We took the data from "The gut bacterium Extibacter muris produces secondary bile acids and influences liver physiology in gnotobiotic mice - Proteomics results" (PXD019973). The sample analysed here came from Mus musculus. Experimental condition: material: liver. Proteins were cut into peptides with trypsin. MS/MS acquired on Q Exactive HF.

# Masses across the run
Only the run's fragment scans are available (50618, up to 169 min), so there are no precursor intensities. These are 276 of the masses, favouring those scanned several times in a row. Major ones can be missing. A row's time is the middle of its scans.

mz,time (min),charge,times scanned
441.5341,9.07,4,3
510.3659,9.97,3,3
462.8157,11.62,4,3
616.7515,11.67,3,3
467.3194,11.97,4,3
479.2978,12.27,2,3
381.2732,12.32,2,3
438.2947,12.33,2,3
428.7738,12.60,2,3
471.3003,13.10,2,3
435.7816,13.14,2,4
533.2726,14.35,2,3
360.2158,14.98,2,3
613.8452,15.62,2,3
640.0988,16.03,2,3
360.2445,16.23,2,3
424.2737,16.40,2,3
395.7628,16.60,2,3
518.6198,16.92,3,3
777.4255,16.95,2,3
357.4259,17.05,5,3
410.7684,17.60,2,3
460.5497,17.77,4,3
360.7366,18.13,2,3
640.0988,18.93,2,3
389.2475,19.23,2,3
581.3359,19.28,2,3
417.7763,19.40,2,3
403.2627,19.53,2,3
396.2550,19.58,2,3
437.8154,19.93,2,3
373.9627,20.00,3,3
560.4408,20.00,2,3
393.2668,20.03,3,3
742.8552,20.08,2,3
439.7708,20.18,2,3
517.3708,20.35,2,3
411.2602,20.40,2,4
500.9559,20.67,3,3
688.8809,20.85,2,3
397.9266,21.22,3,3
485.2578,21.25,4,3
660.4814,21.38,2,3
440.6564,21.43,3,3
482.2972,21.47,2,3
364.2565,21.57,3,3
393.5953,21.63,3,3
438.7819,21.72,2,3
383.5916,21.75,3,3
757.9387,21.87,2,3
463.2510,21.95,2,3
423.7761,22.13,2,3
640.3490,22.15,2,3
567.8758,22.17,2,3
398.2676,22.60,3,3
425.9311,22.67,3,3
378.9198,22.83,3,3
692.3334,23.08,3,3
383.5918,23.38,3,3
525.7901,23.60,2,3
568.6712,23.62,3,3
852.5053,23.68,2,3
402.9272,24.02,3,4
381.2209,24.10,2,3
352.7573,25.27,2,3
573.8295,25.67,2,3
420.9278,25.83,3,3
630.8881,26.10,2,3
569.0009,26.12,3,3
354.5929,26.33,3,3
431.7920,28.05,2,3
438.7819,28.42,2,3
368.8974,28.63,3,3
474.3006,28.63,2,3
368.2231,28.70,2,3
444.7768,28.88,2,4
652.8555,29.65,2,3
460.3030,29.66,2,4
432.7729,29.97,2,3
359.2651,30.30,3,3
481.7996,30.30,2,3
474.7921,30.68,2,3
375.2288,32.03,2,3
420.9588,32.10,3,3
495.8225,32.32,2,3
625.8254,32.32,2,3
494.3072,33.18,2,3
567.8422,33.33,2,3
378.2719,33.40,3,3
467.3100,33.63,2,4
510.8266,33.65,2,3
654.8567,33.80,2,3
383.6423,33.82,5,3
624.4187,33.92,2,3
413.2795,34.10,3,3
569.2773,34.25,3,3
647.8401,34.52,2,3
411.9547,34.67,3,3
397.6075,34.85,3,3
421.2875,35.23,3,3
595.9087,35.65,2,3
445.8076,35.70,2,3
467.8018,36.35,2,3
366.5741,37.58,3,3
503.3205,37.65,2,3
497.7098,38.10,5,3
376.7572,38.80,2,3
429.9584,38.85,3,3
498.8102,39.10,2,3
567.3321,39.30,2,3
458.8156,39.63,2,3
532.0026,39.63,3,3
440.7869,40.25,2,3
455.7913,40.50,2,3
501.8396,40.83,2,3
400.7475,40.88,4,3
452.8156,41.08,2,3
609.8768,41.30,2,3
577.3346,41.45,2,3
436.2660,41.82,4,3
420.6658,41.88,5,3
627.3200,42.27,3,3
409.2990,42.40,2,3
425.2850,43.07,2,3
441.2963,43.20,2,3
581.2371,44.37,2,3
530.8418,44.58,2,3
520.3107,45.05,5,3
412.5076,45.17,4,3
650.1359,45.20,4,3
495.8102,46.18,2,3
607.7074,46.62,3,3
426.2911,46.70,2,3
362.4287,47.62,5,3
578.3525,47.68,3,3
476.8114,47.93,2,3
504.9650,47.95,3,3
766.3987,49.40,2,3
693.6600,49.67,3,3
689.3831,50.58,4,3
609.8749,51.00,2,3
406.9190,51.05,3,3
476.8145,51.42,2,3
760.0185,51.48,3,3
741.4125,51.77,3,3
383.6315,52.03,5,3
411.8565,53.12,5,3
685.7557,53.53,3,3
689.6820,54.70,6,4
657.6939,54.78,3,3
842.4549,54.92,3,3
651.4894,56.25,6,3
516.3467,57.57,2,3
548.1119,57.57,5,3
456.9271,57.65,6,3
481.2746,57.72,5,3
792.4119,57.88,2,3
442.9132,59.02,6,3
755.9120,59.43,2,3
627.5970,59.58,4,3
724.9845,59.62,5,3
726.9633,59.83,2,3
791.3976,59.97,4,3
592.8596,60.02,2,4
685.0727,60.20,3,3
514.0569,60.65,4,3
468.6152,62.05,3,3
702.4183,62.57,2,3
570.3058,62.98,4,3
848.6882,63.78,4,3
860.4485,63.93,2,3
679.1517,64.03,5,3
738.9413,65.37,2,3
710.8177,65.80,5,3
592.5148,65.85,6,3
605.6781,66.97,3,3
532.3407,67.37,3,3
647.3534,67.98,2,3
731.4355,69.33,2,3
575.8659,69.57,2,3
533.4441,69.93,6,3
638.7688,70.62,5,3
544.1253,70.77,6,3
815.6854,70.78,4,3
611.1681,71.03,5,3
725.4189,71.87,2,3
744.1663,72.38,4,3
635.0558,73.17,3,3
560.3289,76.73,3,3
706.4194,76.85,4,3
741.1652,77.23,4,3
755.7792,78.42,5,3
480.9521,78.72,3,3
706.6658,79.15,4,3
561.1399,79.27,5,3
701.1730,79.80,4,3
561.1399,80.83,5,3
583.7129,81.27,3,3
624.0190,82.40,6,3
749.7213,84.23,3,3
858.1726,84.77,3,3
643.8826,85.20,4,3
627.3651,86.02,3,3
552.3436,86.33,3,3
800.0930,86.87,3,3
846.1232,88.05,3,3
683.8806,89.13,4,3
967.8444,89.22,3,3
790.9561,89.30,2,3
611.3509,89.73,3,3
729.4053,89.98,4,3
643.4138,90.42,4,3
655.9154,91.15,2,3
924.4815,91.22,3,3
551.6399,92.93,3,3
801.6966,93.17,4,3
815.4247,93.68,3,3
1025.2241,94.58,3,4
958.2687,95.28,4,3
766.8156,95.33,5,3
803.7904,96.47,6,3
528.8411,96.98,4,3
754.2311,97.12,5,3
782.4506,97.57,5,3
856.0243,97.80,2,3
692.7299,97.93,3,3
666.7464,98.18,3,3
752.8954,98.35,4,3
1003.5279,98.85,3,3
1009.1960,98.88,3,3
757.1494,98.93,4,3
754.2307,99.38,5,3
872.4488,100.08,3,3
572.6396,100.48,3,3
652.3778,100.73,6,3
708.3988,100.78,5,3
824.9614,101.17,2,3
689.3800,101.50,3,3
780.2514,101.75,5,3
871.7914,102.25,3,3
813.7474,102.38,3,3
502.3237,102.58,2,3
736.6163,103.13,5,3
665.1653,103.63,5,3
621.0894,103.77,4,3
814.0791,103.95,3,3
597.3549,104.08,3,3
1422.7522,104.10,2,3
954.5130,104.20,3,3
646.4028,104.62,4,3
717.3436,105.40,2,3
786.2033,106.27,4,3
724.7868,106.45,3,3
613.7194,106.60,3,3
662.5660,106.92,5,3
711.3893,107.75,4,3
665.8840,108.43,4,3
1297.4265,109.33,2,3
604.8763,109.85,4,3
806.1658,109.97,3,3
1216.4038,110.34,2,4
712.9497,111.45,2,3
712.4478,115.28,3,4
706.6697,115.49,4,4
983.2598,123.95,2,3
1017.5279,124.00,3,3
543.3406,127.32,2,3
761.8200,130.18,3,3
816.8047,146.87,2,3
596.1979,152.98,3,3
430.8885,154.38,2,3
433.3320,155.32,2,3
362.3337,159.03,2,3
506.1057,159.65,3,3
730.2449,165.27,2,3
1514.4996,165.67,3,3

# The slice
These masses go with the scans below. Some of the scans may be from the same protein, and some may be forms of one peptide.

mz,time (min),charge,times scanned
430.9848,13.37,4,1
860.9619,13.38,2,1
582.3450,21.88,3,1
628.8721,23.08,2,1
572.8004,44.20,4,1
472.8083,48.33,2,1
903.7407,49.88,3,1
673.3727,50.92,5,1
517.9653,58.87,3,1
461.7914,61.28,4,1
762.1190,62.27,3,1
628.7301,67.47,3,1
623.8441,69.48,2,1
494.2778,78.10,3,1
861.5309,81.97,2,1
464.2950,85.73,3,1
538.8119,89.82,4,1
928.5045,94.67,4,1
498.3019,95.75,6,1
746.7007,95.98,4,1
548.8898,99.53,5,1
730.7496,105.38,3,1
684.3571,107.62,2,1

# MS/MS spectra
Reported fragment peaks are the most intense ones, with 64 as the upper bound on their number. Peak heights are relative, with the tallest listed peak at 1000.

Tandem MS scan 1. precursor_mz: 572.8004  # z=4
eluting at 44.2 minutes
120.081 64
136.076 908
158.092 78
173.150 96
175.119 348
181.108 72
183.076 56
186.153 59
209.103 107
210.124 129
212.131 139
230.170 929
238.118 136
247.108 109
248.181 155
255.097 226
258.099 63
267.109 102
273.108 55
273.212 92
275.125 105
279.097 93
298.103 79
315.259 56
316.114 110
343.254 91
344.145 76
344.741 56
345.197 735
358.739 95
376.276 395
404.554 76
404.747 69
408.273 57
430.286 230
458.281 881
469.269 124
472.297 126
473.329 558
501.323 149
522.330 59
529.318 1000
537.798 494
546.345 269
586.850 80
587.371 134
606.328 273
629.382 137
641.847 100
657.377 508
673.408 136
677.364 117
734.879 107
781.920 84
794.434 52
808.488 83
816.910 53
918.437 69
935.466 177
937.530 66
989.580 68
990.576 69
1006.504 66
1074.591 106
Putative IDs:
1) [TMT6plex]-DLAQYDAAHHEEFK[TMT6plex]R, probability 99%
Matched peaks: 175.119 (y1), 808.488 (y4), 404.747 (y4²⁺), 937.530 (y5), 469.269 (y5²⁺), 1074.591 (y6), 537.798 (y6²⁺), 606.328 (y7²⁺), 404.554 (y7³⁺), 641.847 (y8²⁺), 677.364 (y9²⁺), 734.879 (y10²⁺), 345.197 (b1), 458.281 (b2), 529.318 (b3), 657.377 (b4), 935.466 (b6), 1006.504 (b7), 158.092 (y1-NH3), 918.437 (b6-NH3), 430.286 (a2), 501.323 (a3), 629.382 (a4), 181.108 (AH-CO internal), 209.103 (AH internal), 267.109 (HE internal), 275.125 (HH internal), 279.097 (YD internal), 120.081 (immonium F), 136.076 (immonium Y), 230.170 (cleaved tag)

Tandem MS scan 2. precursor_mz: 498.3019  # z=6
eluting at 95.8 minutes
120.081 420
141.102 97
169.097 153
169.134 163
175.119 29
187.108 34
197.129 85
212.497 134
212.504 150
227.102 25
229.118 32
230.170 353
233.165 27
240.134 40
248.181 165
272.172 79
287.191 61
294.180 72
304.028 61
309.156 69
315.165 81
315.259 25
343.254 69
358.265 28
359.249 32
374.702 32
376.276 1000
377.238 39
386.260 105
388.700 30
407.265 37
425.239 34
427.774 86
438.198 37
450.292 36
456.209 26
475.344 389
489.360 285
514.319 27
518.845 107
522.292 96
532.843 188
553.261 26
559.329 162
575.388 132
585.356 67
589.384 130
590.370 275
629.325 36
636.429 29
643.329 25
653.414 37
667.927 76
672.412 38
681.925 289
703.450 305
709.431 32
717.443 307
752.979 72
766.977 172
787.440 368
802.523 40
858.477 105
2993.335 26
Putative IDs:
1) [TMT6plex]-GVAGALRPLLQGAVPAASEPPVLDVK[TMT6plex] as its M+1 isotope, probability 99%
Matched peaks: 376.276 (y1), 475.344 (y2), 590.370 (y3), 703.450 (y4), 802.523 (y5), 450.292 (y6²⁺), 287.191 (b1), 386.260 (b2), 514.319 (b4), 585.356 (b5), 427.774 (b7²⁺), 532.843 (b9²⁺), 589.384 (b10²⁺), 653.414 (b11²⁺), 681.925 (b12²⁺), 717.443 (b13²⁺), 766.977 (b14²⁺), 359.249 (y1-NH3), 358.265 (a2), 141.102 (PA-CO internal), 169.097 (PA internal), 169.134 (VP-CO internal), 197.129 (VP internal), 227.102 (EP internal), 229.118 (LD internal), 240.134 (PAA internal), 294.180 (PPV internal), 407.265 (PPVL internal), 425.239 (PVLD internal), 456.209 (PAASE internal), 522.292 (PPVLD internal), 553.261 (PAASEP internal), 230.170 (cleaved tag)

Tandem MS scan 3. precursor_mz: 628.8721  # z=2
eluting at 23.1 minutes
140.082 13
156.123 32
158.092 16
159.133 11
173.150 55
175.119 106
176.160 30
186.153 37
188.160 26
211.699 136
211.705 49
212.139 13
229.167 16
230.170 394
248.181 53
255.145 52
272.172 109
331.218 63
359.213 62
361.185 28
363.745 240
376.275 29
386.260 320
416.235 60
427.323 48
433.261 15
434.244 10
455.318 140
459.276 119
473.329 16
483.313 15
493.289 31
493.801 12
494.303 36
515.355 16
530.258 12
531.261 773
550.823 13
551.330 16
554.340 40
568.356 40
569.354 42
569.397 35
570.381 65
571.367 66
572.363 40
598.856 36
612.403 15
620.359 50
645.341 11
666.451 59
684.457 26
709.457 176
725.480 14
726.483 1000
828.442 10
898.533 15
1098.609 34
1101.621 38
Putative IDs:
1) [TMT6plex]-EGDPK[TMT6plex]PR, probability 90%
Matched peaks: 175.119 (y1), 272.172 (y2), 726.483 (y4), 363.745 (y4²⁺), 898.533 (y6), 359.213 (b1), 416.235 (b2), 531.261 (b3), 493.289 (b5²⁺), 158.092 (y1-NH3), 255.145 (y2-NH3), 612.403 (y3-NH3), 709.457 (y4-NH3), 331.218 (a1), 620.359 (precursor-NH3²⁺), 427.323 (PK[TMT6plex]-CO internal), 455.318 (PK[TMT6plex] internal), 230.170 (cleaved tag)

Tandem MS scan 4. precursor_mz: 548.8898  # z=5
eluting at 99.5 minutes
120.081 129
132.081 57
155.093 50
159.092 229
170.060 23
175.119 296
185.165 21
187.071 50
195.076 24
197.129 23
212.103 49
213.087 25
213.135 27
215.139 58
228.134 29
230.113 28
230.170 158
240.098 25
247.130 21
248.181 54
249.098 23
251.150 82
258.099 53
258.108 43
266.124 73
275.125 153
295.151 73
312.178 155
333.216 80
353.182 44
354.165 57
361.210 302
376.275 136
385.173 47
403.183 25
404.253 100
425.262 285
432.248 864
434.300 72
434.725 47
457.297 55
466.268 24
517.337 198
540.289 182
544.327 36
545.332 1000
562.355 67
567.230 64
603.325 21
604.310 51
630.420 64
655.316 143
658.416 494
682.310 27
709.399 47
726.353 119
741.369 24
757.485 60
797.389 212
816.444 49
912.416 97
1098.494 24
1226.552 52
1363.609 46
Putative IDs:
1) [TMT6plex]-MALLVQELLHHQWDAADDIHR, probability 99%
Matched peaks: 175.119 (y1), 312.178 (y2), 425.262 (y3), 213.135 (y3²⁺), 540.289 (y4), 655.316 (y5), 726.353 (y6), 797.389 (y7), 912.416 (y8), 1098.494 (y9), 1226.552 (y10), 1363.609 (y11), 682.310 (y11²⁺), 361.210 (b1), 432.248 (b2), 545.332 (b3), 658.416 (b4), 757.485 (b5), 295.151 (y2-NH3), 333.216 (a1), 404.253 (a2), 517.337 (a3), 630.420 (a4), 187.071 (DA internal), 228.134 (VQ internal), 230.113 (QE-CO internal), 240.098 (QE-H2O internal), 247.130 (HH-CO internal), 251.150 (LH internal), 258.108 (QE internal), 266.124 (HQ internal), 275.125 (HH internal), 403.183 (HHQ internal), 567.230 (HQWD internal), 159.092 (immonium W), 230.170 (cleaved tag)

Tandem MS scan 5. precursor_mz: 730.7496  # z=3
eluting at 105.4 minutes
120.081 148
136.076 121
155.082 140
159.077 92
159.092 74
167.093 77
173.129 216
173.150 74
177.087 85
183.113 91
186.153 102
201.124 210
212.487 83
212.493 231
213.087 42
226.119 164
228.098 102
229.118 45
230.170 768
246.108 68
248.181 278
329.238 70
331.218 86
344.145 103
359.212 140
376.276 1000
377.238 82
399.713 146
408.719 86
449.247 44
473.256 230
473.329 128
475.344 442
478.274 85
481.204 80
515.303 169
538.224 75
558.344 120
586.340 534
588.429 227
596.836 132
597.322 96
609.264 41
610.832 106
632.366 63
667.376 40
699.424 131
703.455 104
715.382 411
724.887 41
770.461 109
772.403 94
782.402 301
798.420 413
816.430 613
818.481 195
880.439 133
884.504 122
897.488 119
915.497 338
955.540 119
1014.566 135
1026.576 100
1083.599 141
Putative IDs:
1) [TMT6plex]-ENIETVVTGSLDDLVK[TMT6plex], probability 99%
Matched peaks: 376.276 (y1), 475.344 (y2), 588.429 (y3), 703.455 (y4), 818.481 (y5), 359.212 (b1), 473.256 (b2), 586.340 (b3), 715.382 (b4), 816.430 (b5), 915.497 (b6), 1014.566 (b7), 798.420 (b5-H2O), 897.488 (b6-H2O), 331.218 (a1), 558.344 (a3), 159.077 (TG internal), 173.129 (TV-CO internal), 183.113 (TV-H2O internal), 201.124 (TV internal), 228.098 (TGS-H2O internal), 229.118 (LD internal), 246.108 (TGS internal), 344.145 (LDD internal), 230.170 (cleaved tag)

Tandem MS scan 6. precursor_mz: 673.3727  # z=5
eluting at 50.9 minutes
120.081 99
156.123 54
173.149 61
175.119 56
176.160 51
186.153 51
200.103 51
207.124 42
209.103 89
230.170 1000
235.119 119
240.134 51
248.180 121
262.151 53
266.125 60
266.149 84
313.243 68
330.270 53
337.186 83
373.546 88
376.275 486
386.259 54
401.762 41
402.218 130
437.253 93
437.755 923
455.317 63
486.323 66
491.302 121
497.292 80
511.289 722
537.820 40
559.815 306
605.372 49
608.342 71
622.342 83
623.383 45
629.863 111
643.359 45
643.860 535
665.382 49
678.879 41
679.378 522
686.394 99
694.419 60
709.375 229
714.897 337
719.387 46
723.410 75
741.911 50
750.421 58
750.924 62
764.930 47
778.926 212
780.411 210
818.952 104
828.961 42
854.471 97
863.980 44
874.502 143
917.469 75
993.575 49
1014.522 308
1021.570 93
Putative IDs:
1) [TMT6plex]-GDK[TMT6plex]DFPPAAAQVAHQK[TMT6plex]PHASMDK[TMT6plex], probability 99%
Matched peaks: 376.275 (y1), 491.302 (y2), 622.342 (y3), 709.375 (y4), 780.411 (y5), 917.469 (y6), 1014.522 (y7), 686.394 (y8²⁺), 750.421 (y9²⁺), 818.952 (y10²⁺), 854.471 (y11²⁺), 402.218 (b2), 874.502 (b4), 437.755 (b4²⁺), 1021.570 (b5), 511.289 (b5²⁺), 559.815 (b6²⁺), 608.342 (b7²⁺), 643.860 (b8²⁺), 679.378 (b9²⁺), 714.897 (b10²⁺), 778.926 (b11²⁺), 863.980 (b13²⁺), 741.911 (y9-NH3²⁺), 993.575 (a5), 200.103 (AQ internal), 207.124 (PH-CO internal), 209.103 (AH internal), 235.119 (PH internal), 240.134 (PAA internal), 266.125 (HQ internal), 266.149 (PPA internal), 337.186 (PPAA internal), 455.317 (K[TMT6plex]P internal), 486.323 (QK[TMT6plex] internal), 623.383 (HQK[TMT6plex] internal), 694.419 (AHQK[TMT6plex] internal), 120.081 (immonium F), 230.170 (cleaved tag), 750.924 (y9²⁺ isotope)

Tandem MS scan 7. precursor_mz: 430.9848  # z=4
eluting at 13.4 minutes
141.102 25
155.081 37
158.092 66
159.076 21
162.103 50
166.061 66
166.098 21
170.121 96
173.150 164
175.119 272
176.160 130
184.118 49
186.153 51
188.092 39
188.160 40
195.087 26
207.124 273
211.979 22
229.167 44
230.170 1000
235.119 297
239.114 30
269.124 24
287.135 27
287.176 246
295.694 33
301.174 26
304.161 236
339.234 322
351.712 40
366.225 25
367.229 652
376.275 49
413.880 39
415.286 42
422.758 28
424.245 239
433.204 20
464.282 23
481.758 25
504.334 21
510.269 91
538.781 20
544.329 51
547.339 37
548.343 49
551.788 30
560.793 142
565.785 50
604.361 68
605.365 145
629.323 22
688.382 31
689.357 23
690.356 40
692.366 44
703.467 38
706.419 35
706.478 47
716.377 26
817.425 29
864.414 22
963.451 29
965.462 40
Putative IDs:
1) [TMT6plex]-HPHTGDGK[TMT6plex]EER, probability 99%
Matched peaks: 175.119 (y1), 304.161 (y2), 433.204 (y3), 424.245 (y5²⁺), 481.758 (y6²⁺), 510.269 (y7²⁺), 560.793 (y8²⁺), 629.323 (y9²⁺), 367.229 (b1), 184.118 (b1²⁺), 464.282 (b2), 301.174 (b3²⁺), 158.092 (y1-NH3), 287.135 (y2-NH3), 551.788 (y8-H2O²⁺), 339.234 (a1), 544.329 (GK[TMT6plex]E internal), 230.170 (cleaved tag)

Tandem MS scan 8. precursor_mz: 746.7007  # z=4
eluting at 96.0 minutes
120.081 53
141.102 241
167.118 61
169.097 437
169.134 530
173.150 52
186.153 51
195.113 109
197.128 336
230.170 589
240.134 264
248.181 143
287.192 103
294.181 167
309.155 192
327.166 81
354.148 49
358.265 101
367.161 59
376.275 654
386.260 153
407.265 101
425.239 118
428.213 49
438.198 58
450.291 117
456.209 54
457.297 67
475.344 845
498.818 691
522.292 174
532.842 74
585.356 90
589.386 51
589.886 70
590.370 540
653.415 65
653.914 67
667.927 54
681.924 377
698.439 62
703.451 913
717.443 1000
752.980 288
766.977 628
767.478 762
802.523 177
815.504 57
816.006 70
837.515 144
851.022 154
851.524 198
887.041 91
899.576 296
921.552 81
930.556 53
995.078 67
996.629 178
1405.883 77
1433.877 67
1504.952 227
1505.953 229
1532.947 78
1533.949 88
Putative IDs:
1) [TMT6plex]-GVAGALRPLLQGAVPAASEPPVLDVK[TMT6plex], probability 99%
Matched peaks: 376.275 (y1), 475.344 (y2), 590.370 (y3), 703.451 (y4), 802.523 (y5), 899.576 (y6), 450.291 (y6²⁺), 996.629 (y7), 498.818 (y7²⁺), 287.192 (b1), 386.260 (b2), 457.297 (b3), 585.356 (b5), 698.439 (b6), 532.842 (b9²⁺), 589.386 (b10²⁺), 653.415 (b11²⁺), 681.924 (b12²⁺), 1433.877 (b13), 717.443 (b13²⁺), 1532.947 (b14), 766.977 (b14²⁺), 815.504 (b15²⁺), 851.022 (b16²⁺), 837.515 (b7-NH3), 921.552 (b18-NH3²⁺), 358.265 (a2), 1405.883 (a13), 1504.952 (a14), 141.102 (PA-CO internal), 167.118 (PP-CO internal), 169.097 (PA internal), 169.134 (VP-CO internal), 195.113 (PP internal), 197.128 (VP internal), 240.134 (PAA internal), 294.181 (PPV internal), 327.166 (PAAS internal), 407.265 (PPVL internal), 425.239 (PVLD internal), 456.209 (PAASE internal), 522.292 (PPVLD internal), 230.170 (cleaved tag), 589.886 (b10²⁺ isotope), 653.914 (b11²⁺ isotope), 767.478 (b14²⁺ isotope), 816.006 (b15²⁺ isotope), 851.524 (b16²⁺ isotope), 1505.953 (a14 isotope), 1533.949 (b14 isotope)

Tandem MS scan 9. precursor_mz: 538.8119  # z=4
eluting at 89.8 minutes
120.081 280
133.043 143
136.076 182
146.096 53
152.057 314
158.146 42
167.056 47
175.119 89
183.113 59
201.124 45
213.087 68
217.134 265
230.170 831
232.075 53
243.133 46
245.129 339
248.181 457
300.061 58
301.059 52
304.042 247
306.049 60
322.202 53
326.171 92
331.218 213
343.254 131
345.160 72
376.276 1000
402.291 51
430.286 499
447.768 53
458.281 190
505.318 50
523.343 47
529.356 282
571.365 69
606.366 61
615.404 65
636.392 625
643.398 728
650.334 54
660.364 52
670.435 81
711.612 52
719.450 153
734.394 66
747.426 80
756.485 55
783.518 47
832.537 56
Putative IDs:
1) [TMT6plex]-TVVNISSLC[Carbamidomethyl]ALQPYK[TMT6plex] as its M+1 isotope, probability 99%
Matched peaks: 376.276 (y1), 636.392 (y3), 331.218 (b1), 430.286 (b2), 529.356 (b3), 643.398 (b4), 756.485 (b5), 747.426 (y4-NH3), 402.291 (a2), 615.404 (a4), 183.113 (IS-H2O internal), 201.124 (IS internal), 232.075 (C[Carbamidomethyl]A internal), 345.160 (LC[Carbamidomethyl]A internal), 133.043 (immonium C(cam)), 136.076 (immonium Y), 230.170 (cleaved tag)

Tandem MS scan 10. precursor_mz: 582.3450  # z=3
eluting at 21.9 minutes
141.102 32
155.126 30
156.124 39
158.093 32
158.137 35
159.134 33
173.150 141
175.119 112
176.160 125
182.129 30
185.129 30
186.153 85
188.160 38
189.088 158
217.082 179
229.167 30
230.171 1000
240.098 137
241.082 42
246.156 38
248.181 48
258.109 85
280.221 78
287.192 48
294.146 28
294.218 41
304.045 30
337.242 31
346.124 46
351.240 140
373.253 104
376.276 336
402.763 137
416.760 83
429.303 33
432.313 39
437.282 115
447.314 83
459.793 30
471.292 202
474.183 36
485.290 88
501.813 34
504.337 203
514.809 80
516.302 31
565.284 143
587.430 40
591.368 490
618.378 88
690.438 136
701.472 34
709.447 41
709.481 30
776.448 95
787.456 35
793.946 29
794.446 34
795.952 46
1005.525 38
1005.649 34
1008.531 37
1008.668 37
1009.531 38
Putative IDs:
1) [TMT6plex]-K[TMT6plex]NMHSANQK[TMT6plex], probability 90%
Matched peaks: 376.276 (y1), 504.337 (y2), 618.378 (y3), 776.448 (y5), 587.430 (b1), 294.218 (b1²⁺), 701.472 (b2), 351.240 (b2²⁺), 416.760 (b3²⁺), 485.290 (b4²⁺), 230.171 (cleaved tag)

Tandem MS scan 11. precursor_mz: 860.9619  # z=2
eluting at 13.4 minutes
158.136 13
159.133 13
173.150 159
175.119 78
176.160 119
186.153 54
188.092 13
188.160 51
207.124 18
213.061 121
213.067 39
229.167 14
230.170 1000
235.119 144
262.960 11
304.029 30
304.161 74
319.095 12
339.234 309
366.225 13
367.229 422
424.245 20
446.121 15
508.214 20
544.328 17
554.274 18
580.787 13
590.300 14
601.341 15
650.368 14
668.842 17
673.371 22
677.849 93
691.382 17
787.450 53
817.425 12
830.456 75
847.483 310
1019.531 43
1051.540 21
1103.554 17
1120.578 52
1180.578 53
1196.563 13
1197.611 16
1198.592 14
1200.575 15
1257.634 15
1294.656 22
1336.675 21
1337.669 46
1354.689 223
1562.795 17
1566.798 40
The same neutral mass as scan 7, at another charge and at about the same time. Shared peaks include that scan's b1, y1, y2 and y5²⁺.
Putative IDs:
1) [TMT6plex]-HPHTGDGK[TMT6plex]EER, probability 99%
Matched peaks: 175.119 (y1), 304.161 (y2), 847.483 (y5), 424.245 (y5²⁺), 1019.531 (y7), 1120.578 (y8), 1257.634 (y9), 1354.689 (y10), 677.849 (y10²⁺), 367.229 (b1), 601.341 (b3), 830.456 (y5-NH3), 1103.554 (y8-NH3), 1336.675 (y10-H2O), 1337.669 (y10-NH3), 668.842 (y10-H2O²⁺), 339.234 (a1), 207.124 (PH-CO internal), 235.119 (PH internal), 508.214 (PHTGD internal), 544.328 (GK[TMT6plex]E internal), 673.371 (GK[TMT6plex]EE internal), 230.170 (cleaved tag)

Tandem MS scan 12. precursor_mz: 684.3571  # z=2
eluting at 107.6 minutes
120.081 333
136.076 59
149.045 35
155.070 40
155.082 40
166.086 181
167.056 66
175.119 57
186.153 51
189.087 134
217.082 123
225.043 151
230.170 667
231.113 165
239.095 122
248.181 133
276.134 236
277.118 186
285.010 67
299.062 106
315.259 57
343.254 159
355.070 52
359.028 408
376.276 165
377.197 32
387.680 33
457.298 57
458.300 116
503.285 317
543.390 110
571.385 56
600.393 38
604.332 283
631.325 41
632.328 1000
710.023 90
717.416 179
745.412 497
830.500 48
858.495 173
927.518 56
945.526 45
Putative IDs:
1) [TMT6plex]-LC[Carbamidomethyl]ELLSEQF, probability 99%
Matched peaks: 166.086 (y1), 343.254 (b1), 503.285 (b2), 632.328 (b3), 745.412 (b4), 858.495 (b5), 945.526 (b6), 276.134 (y2-H2O), 277.118 (y2-NH3), 927.518 (b6-H2O), 315.259 (a1), 604.332 (a3), 717.416 (a4), 830.500 (a5), 189.087 (SE-CO internal), 217.082 (SE internal), 120.081 (immonium F), 230.170 (cleaved tag)

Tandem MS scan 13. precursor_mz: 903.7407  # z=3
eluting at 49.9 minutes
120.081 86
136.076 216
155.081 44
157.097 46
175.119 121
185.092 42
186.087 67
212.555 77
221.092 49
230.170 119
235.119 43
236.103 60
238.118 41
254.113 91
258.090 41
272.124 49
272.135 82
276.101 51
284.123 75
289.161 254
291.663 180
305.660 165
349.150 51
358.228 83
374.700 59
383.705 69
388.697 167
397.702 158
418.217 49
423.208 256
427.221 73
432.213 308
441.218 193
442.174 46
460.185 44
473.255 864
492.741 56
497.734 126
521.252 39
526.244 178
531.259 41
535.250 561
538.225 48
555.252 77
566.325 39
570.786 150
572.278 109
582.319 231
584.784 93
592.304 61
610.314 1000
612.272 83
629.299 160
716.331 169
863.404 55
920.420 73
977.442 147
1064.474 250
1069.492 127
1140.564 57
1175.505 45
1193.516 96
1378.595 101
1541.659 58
Putative IDs:
1) [TMT6plex]-QDHPSSMGVYGQESGGFSGPGENR, probability 99%
Matched peaks: 175.119 (y1), 289.161 (y2), 238.118 (y4²⁺), 572.278 (y5), 629.299 (y6), 716.331 (y7), 863.404 (y8), 920.420 (y9), 977.442 (y10), 1064.474 (y11), 1193.516 (y12), 1378.595 (y14), 1541.659 (y15), 358.228 (b1), 473.255 (b2), 610.314 (b3), 305.660 (b3²⁺), 397.702 (b5²⁺), 441.218 (b6²⁺), 1069.492 (b8), 535.250 (b8²⁺), 584.784 (b9²⁺), 272.135 (y2-NH3), 555.252 (y5-NH3), 612.272 (y6-NH3), 1175.505 (y12-H2O), 592.304 (b3-H2O), 388.697 (b5-H2O²⁺), 432.213 (b6-H2O²⁺), 497.734 (b7-H2O²⁺), 526.244 (b8-H2O²⁺), 582.319 (a3), 155.081 (GP internal), 157.097 (GV internal), 185.092 (PS internal), 186.087 (GQ internal), 221.092 (YG internal), 235.119 (HP internal), 254.113 (PSS-H2O internal), 258.090 (SMG-H2O internal), 272.124 (PSS internal), 276.101 (SMG internal), 284.123 (PGE internal), 349.150 (YGQ internal), 460.185 (PSSMG internal), 120.081 (immonium F), 136.076 (immonium Y), 230.170 (cleaved tag)

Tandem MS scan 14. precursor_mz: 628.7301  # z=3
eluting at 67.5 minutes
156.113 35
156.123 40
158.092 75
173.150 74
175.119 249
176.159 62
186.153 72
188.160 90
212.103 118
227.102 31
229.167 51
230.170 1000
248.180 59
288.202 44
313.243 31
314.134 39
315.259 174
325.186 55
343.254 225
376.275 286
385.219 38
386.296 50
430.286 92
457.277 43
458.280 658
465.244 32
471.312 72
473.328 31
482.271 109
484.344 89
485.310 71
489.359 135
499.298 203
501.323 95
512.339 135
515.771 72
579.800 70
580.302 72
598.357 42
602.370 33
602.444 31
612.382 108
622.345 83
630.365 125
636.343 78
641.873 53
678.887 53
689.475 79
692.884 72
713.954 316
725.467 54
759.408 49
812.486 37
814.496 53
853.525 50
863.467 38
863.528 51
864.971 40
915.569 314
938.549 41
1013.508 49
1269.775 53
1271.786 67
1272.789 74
Putative IDs:
1) [TMT6plex]-LDPGK[TMT6plex]PESILK[TMT6plex], probability 99%
Matched peaks: 376.275 (y1), 489.359 (y2), 602.444 (y3), 689.475 (y4), 915.569 (y6), 713.954 (y9²⁺), 343.254 (b1), 458.280 (b2), 485.310 (b5²⁺), 598.357 (b7²⁺), 641.873 (b8²⁺), 315.259 (a1), 430.286 (a2), 314.134 (PES internal), 512.339 (PGK[TMT6plex] internal), 230.170 (cleaved tag)
Looks chimeric with: [TMT6plex]-LSAEERDQLLPNLR, charge 3, m/z 628.36; its peaks: 175.119 (y1), 288.202 (y2), 499.298 (y4), 501.323 (b3), 612.382 (y5), 630.365 (b4), 725.467 (y6), 759.408 (b5), 853.525 (y7)

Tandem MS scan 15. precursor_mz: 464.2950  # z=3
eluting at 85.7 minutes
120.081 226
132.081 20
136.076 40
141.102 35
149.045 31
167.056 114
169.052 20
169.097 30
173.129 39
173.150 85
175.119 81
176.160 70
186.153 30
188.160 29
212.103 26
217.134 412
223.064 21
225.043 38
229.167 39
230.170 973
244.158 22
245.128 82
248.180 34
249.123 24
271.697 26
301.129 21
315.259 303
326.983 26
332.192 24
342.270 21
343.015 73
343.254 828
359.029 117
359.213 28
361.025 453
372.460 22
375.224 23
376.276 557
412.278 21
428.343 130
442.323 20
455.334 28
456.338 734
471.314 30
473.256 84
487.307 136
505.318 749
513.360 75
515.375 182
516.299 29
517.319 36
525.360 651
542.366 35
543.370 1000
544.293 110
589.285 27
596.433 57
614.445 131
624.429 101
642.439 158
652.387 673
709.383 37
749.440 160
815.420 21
Putative IDs:
1) [TMT6plex]-LLSVPFEK[TMT6plex], probability 99%
Matched peaks: 376.276 (y1), 505.318 (y2), 652.387 (y3), 749.440 (y4), 375.224 (y4²⁺), 343.254 (b1), 456.338 (b2), 543.370 (b3), 642.439 (b4), 487.307 (y2-H2O), 244.158 (y2-H2O²⁺), 516.299 (y7-NH3²⁺), 525.360 (b3-H2O), 624.429 (b4-H2O), 315.259 (a1), 428.343 (a2), 515.375 (a3), 614.445 (a4), 217.134 (PF-CO internal), 245.128 (PF internal), 120.081 (immonium F), 230.170 (cleaved tag)

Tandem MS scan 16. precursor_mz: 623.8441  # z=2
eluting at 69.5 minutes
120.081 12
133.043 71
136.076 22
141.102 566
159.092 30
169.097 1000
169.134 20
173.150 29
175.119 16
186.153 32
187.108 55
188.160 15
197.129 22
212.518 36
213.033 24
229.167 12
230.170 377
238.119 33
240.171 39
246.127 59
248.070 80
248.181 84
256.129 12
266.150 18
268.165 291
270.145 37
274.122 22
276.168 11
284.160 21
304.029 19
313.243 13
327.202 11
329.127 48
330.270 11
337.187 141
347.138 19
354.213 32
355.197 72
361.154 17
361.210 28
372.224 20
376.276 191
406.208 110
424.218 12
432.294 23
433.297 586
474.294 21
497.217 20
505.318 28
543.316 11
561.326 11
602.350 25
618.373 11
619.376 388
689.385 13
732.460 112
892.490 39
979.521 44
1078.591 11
Putative IDs:
1) PAVSK[TMT6plex]GDGMR, probability 35%
Matched peaks: 175.119 (y1), 892.490 (y6), 979.521 (y7), 1078.591 (y8), 169.097 (b2), 268.165 (b3), 355.197 (b4), 337.187 (b4-H2O), 141.102 (a2), 240.171 (a3), 327.202 (a4), 187.108 (VS internal), 230.170 (cleaved tag)

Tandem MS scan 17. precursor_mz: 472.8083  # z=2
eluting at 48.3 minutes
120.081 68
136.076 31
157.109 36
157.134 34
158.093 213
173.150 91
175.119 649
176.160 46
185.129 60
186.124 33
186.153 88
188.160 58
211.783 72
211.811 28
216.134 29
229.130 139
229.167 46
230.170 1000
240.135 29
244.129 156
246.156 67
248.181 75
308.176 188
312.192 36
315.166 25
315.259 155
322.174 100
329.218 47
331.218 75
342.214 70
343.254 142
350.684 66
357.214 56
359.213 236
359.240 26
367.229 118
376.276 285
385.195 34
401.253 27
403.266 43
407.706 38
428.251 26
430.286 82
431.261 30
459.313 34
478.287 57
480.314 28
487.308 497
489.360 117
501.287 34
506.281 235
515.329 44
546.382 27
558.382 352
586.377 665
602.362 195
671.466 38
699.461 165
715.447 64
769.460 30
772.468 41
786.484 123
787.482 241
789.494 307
Putative IDs:
1) [TMT6plex]-ISGVIAR, probability 99%
Matched peaks: 175.119 (y1), 246.156 (y2), 359.240 (y3), 515.329 (y5), 602.362 (y6), 343.254 (b1), 430.286 (b2), 487.308 (b3), 586.377 (b4), 699.461 (b5), 157.109 (y1-H2O), 158.093 (y1-NH3), 229.130 (y2-NH3), 342.214 (y3-NH3), 315.259 (a1), 459.313 (a3), 558.382 (a4), 671.466 (a5), 244.129 (SGV internal), 357.214 (SGVI internal), 230.170 (cleaved tag)

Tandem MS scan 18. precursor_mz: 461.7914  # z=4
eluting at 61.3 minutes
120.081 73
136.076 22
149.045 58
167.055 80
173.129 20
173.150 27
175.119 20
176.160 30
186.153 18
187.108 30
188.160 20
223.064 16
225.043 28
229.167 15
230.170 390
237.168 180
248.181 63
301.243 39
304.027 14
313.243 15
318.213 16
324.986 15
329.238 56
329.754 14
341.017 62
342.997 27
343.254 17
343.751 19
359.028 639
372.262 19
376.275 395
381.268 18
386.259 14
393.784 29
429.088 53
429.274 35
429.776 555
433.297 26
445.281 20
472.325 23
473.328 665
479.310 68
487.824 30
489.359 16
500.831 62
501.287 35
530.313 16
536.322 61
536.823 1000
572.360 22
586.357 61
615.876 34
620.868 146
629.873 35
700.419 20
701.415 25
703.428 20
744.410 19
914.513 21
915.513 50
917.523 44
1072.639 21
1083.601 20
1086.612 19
Putative IDs:
1) [TMT6plex]-VK[TMT6plex]GDVDVSLPK[TMT6plex], probability 90%
2) [TMT6plex]-VK[TMT6plex]GDVDVTVPK[TMT6plex], probability 10%
The evidence is split between these peptides.
Matched peaks for the first candidate: 376.275 (y1), 473.328 (y2), 237.168 (y2²⁺), 329.238 (b1), 343.751 (b2²⁺), 372.262 (b3²⁺), 429.776 (b4²⁺), 479.310 (b5²⁺), 1072.639 (b6), 536.823 (b6²⁺), 586.357 (b7²⁺), 629.873 (b8²⁺), 620.868 (b8-H2O²⁺), 301.243 (a1), 187.108 (VS internal), 530.313 (K[TMT6plex]GD internal), 230.170 (cleaved tag)

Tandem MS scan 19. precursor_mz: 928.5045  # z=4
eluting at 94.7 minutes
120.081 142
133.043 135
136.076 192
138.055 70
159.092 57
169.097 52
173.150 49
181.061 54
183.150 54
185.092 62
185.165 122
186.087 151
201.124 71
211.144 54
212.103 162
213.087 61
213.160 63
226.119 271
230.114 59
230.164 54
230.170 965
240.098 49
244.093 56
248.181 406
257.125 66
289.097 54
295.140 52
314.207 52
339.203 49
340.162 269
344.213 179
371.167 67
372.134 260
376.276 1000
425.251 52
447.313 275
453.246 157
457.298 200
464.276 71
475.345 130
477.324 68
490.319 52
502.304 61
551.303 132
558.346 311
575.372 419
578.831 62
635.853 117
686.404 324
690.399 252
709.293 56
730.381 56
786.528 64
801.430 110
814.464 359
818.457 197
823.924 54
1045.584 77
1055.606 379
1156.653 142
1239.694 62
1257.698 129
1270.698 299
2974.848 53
Putative IDs:
1) [TMT6plex]-NLTQQLQTTC[Carbamidomethyl]QTVLVNAQGLPQNIQDQAK[TMT6plex], probability 99%
Matched peaks: 376.276 (y1), 447.313 (y2), 575.372 (y3), 690.399 (y4), 818.457 (y5), 1045.584 (y7), 1270.698 (y9), 635.853 (y9²⁺), 344.213 (b1), 457.298 (b2), 558.346 (b3), 686.404 (b4), 814.464 (b5), 1055.606 (b7), 1156.653 (b8), 1257.698 (b9), 801.430 (y5-NH3), 1239.694 (b9-H2O), 183.150 (LP-CO internal), 185.165 (VL-CO internal), 186.087 (NA internal), 201.124 (TV internal), 211.144 (LP internal), 212.103 (TQ-H2O internal), 213.160 (VL internal), 226.119 (PQ internal), 230.114 (TQ internal), 244.093 (QD internal), 257.125 (QQ internal), 289.097 (C[Carbamidomethyl]Q internal), 314.207 (TVL internal), 339.203 (LPQ internal), 340.162 (PQN internal), 371.167 (NAQG internal), 453.246 (LPQN internal), 133.043 (immonium C(cam)), 230.170 (cleaved tag)

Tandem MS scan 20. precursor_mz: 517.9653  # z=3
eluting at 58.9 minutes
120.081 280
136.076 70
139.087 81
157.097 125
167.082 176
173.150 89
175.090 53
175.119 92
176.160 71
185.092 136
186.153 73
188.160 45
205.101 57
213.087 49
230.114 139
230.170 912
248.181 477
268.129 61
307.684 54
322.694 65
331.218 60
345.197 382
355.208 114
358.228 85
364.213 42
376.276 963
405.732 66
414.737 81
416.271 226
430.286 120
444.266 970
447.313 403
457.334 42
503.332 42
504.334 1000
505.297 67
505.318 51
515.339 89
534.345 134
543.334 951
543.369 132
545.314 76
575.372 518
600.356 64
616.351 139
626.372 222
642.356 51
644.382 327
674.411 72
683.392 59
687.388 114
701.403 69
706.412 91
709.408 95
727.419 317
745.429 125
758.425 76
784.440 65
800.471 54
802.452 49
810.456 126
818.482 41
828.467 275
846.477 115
Putative IDs:
1) [TMT6plex]-DVVTTTMAGAK[TMT6plex], probability 99%
Matched peaks: 376.276 (y1), 447.313 (y2), 504.334 (y3), 575.372 (y4), 706.412 (y5), 345.197 (b1), 444.266 (b2), 543.334 (b3), 644.382 (b4), 745.429 (b5), 846.477 (b6), 430.286 (y2-NH3), 626.372 (b4-H2O), 727.419 (b5-H2O), 828.467 (b6-H2O), 416.271 (a2), 515.339 (a3), 818.482 (a6), 230.170 (cleaved tag)

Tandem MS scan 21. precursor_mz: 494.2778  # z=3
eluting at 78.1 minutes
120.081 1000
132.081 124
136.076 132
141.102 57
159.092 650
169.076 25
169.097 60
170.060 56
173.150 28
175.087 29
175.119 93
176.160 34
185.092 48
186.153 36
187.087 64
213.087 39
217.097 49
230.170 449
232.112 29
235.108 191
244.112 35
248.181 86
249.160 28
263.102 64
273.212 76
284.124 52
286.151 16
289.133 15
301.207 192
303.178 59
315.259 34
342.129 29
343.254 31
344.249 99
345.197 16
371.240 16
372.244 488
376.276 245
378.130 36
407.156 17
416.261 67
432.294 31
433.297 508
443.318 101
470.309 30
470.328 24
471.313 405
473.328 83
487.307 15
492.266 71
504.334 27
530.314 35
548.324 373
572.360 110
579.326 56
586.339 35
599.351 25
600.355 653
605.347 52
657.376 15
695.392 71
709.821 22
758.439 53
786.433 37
Putative IDs:
1) [TMT6plex]-AAVEWFDGK[TMT6plex], probability 98%
Matched peaks: 376.276 (y1), 433.297 (y2), 548.324 (y3), 695.392 (y4), 301.207 (b1), 372.244 (b2), 471.313 (b3), 600.355 (b4), 786.433 (b5), 530.314 (y3-H2O), 273.212 (a1), 344.249 (a2), 443.318 (a3), 572.360 (a4), 758.439 (a5), 235.108 (FD-CO internal), 263.102 (FD internal), 120.081 (immonium F), 159.092 (immonium W), 230.170 (cleaved tag)

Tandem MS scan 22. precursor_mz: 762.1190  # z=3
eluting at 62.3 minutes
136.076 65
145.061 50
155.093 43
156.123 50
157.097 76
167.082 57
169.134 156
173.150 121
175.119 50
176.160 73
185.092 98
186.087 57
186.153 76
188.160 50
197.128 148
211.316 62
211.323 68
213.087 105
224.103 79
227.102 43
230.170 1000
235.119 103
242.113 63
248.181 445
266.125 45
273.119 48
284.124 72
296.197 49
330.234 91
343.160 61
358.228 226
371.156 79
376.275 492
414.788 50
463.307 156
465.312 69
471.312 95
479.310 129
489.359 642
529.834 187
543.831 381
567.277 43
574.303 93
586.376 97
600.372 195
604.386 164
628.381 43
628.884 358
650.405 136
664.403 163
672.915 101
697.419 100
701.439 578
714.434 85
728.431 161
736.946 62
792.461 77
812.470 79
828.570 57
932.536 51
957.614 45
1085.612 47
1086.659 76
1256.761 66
Putative IDs:
1) [TMT6plex]-QLK[TMT6plex]EELGAQQPDLK[TMT6plex], probability 99%
Matched peaks: 376.275 (y1), 489.359 (y2), 604.386 (y3), 701.439 (y4), 1085.612 (y8), 358.228 (b1), 471.312 (b2), 828.570 (b3), 414.788 (b3²⁺), 957.614 (b4), 479.310 (b4²⁺), 1086.659 (b5), 543.831 (b5²⁺), 600.372 (b6²⁺), 1256.761 (b7), 628.884 (b7²⁺), 664.403 (b8²⁺), 728.431 (b9²⁺), 792.461 (b10²⁺), 586.376 (y3-H2O), 812.470 (y5-NH3), 330.234 (a1), 185.092 (PD-CO internal), 213.087 (PD internal), 230.170 (cleaved tag)

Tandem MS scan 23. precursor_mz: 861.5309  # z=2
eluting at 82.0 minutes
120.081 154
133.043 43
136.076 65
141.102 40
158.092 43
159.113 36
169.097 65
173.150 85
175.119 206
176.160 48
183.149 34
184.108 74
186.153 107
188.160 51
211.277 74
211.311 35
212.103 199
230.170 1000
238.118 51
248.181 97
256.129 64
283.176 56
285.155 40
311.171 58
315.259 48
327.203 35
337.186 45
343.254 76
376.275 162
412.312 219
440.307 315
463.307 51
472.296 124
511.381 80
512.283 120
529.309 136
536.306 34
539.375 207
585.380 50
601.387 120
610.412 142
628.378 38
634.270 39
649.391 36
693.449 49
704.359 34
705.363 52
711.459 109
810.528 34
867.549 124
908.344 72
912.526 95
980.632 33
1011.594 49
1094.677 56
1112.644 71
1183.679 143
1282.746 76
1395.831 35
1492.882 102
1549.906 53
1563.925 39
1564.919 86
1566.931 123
Putative IDs:
1) [TMT6plex]-PLVATVGLNVPASVR, probability 99%
Matched peaks: 175.119 (y1), 529.309 (y5), 628.378 (y6), 912.526 (y9), 1011.594 (y10), 1112.644 (y11), 1183.679 (y12), 1282.746 (y13), 1395.831 (y14), 440.307 (b2), 539.375 (b3), 610.412 (b4), 711.459 (b5), 810.528 (b6), 867.549 (b7), 980.632 (b8), 1094.677 (b9), 158.092 (y1-NH3), 512.283 (y5-NH3), 693.449 (b5-H2O), 412.312 (a2), 511.381 (a3), 238.118 (PAS-H2O internal), 256.129 (PAS internal), 285.155 (GLN internal), 311.171 (NVP internal), 327.203 (LNV internal), 230.170 (cleaved tag)

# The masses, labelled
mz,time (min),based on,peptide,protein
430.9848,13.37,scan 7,[TMT6plex]-HPHTGDGK[TMT6plex]EER,Dap
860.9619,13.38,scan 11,[TMT6plex]-HPHTGDGK[TMT6plex]EER,Dap
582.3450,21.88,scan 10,[TMT6plex]-K[TMT6plex]NMHSANQK[TMT6plex],Plin2
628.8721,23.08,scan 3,[TMT6plex]-EGDPK[TMT6plex]PR,Mesd
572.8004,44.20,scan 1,[TMT6plex]-DLAQYDAAHHEEFK[TMT6plex]R,Nucb1
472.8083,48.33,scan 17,[TMT6plex]-ISGVIAR,Dap
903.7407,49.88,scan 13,[TMT6plex]-QDHPSSMGVYGQESGGFSGPGENR,Ewsr1
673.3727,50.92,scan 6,[TMT6plex]-GDK[TMT6plex]DFPPAAAQVAHQK[TMT6plex]PHASMDK[TMT6plex],Dap
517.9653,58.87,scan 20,[TMT6plex]-DVVTTTMAGAK[TMT6plex],Plin2
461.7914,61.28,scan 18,[TMT6plex]-VK[TMT6plex]GDVDVSLPK[TMT6plex],Ahnak
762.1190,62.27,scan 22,[TMT6plex]-QLK[TMT6plex]EELGAQQPDLK[TMT6plex],Spr
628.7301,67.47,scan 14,[TMT6plex]-LDPGK[TMT6plex]PESILK[TMT6plex],Mesd
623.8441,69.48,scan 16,PAVSK[TMT6plex]GDGMR (only a guess),"Ap2a2 (or a close relative), if the peptide is right"
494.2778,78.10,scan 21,[TMT6plex]-AAVEWFDGK[TMT6plex],Ewsr1
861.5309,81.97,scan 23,[TMT6plex]-PLVATVGLNVPASVR,Uqcrfs1
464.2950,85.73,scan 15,[TMT6plex]-LLSVPFEK[TMT6plex],Pgls
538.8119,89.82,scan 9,[TMT6plex]-TVVNISSLC[Carbamidomethyl]ALQPYK[TMT6plex] as its M+1 isotope,Spr
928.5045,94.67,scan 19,[TMT6plex]-NLTQQLQTTC[Carbamidomethyl]QTVLVNAQGLPQNIQDQAK[TMT6plex],Plin2
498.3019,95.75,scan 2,[TMT6plex]-GVAGALRPLLQGAVPAASEPPVLDVK[TMT6plex] as its M+1 isotope,Uqcrfs1
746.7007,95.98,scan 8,[TMT6plex]-GVAGALRPLLQGAVPAASEPPVLDVK[TMT6plex],Uqcrfs1
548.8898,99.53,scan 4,[TMT6plex]-MALLVQELLHHQWDAADDIHR,Sra1
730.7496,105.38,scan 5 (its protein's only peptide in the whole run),[TMT6plex]-ENIETVVTGSLDDLVK[TMT6plex],Skic8 (rests on one peptide)
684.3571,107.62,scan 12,[TMT6plex]-LC[Carbamidomethyl]ELLSEQF,Ap2a2

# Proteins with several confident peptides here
- Scans 2, 8 and 23: 2 peptides of Cytochrome b-c1 complex subunit Rieske, mitochondrial (Uqcrfs1, Q9CR68). These scans cover residues 21-46 and 63-77 of its 274 residues.
- Scans 3 and 14: 2 peptides of LRP chaperone MESD (Mesd, Q9ERE7). These scans cover residues 87-97 and 203-209 of its 224 residues.
- Scans 6, 7, 11 and 17: 3 peptides of Death-associated protein 1 (Dap, Q91XC8). These scans cover residues 30-40 and 59-88 of its 102 residues.
- Scans 9 and 22: 2 peptides of Sepiapterin reductase (Spr, Q64105). These scans cover residues 50-63 and 152-166 of its 261 residues.
- Scans 10, 19 and 20: 3 peptides of Perilipin-2 (Plin2, P43883). These scans cover residues 117-127, 263-271 and 314-342 of its 425 residues.
- Scans 13 and 21: 2 peptides of RNA-binding protein EWS (Ewsr1, Q61545). These scans cover residues 269-292 and 424-432 of its 655 residues.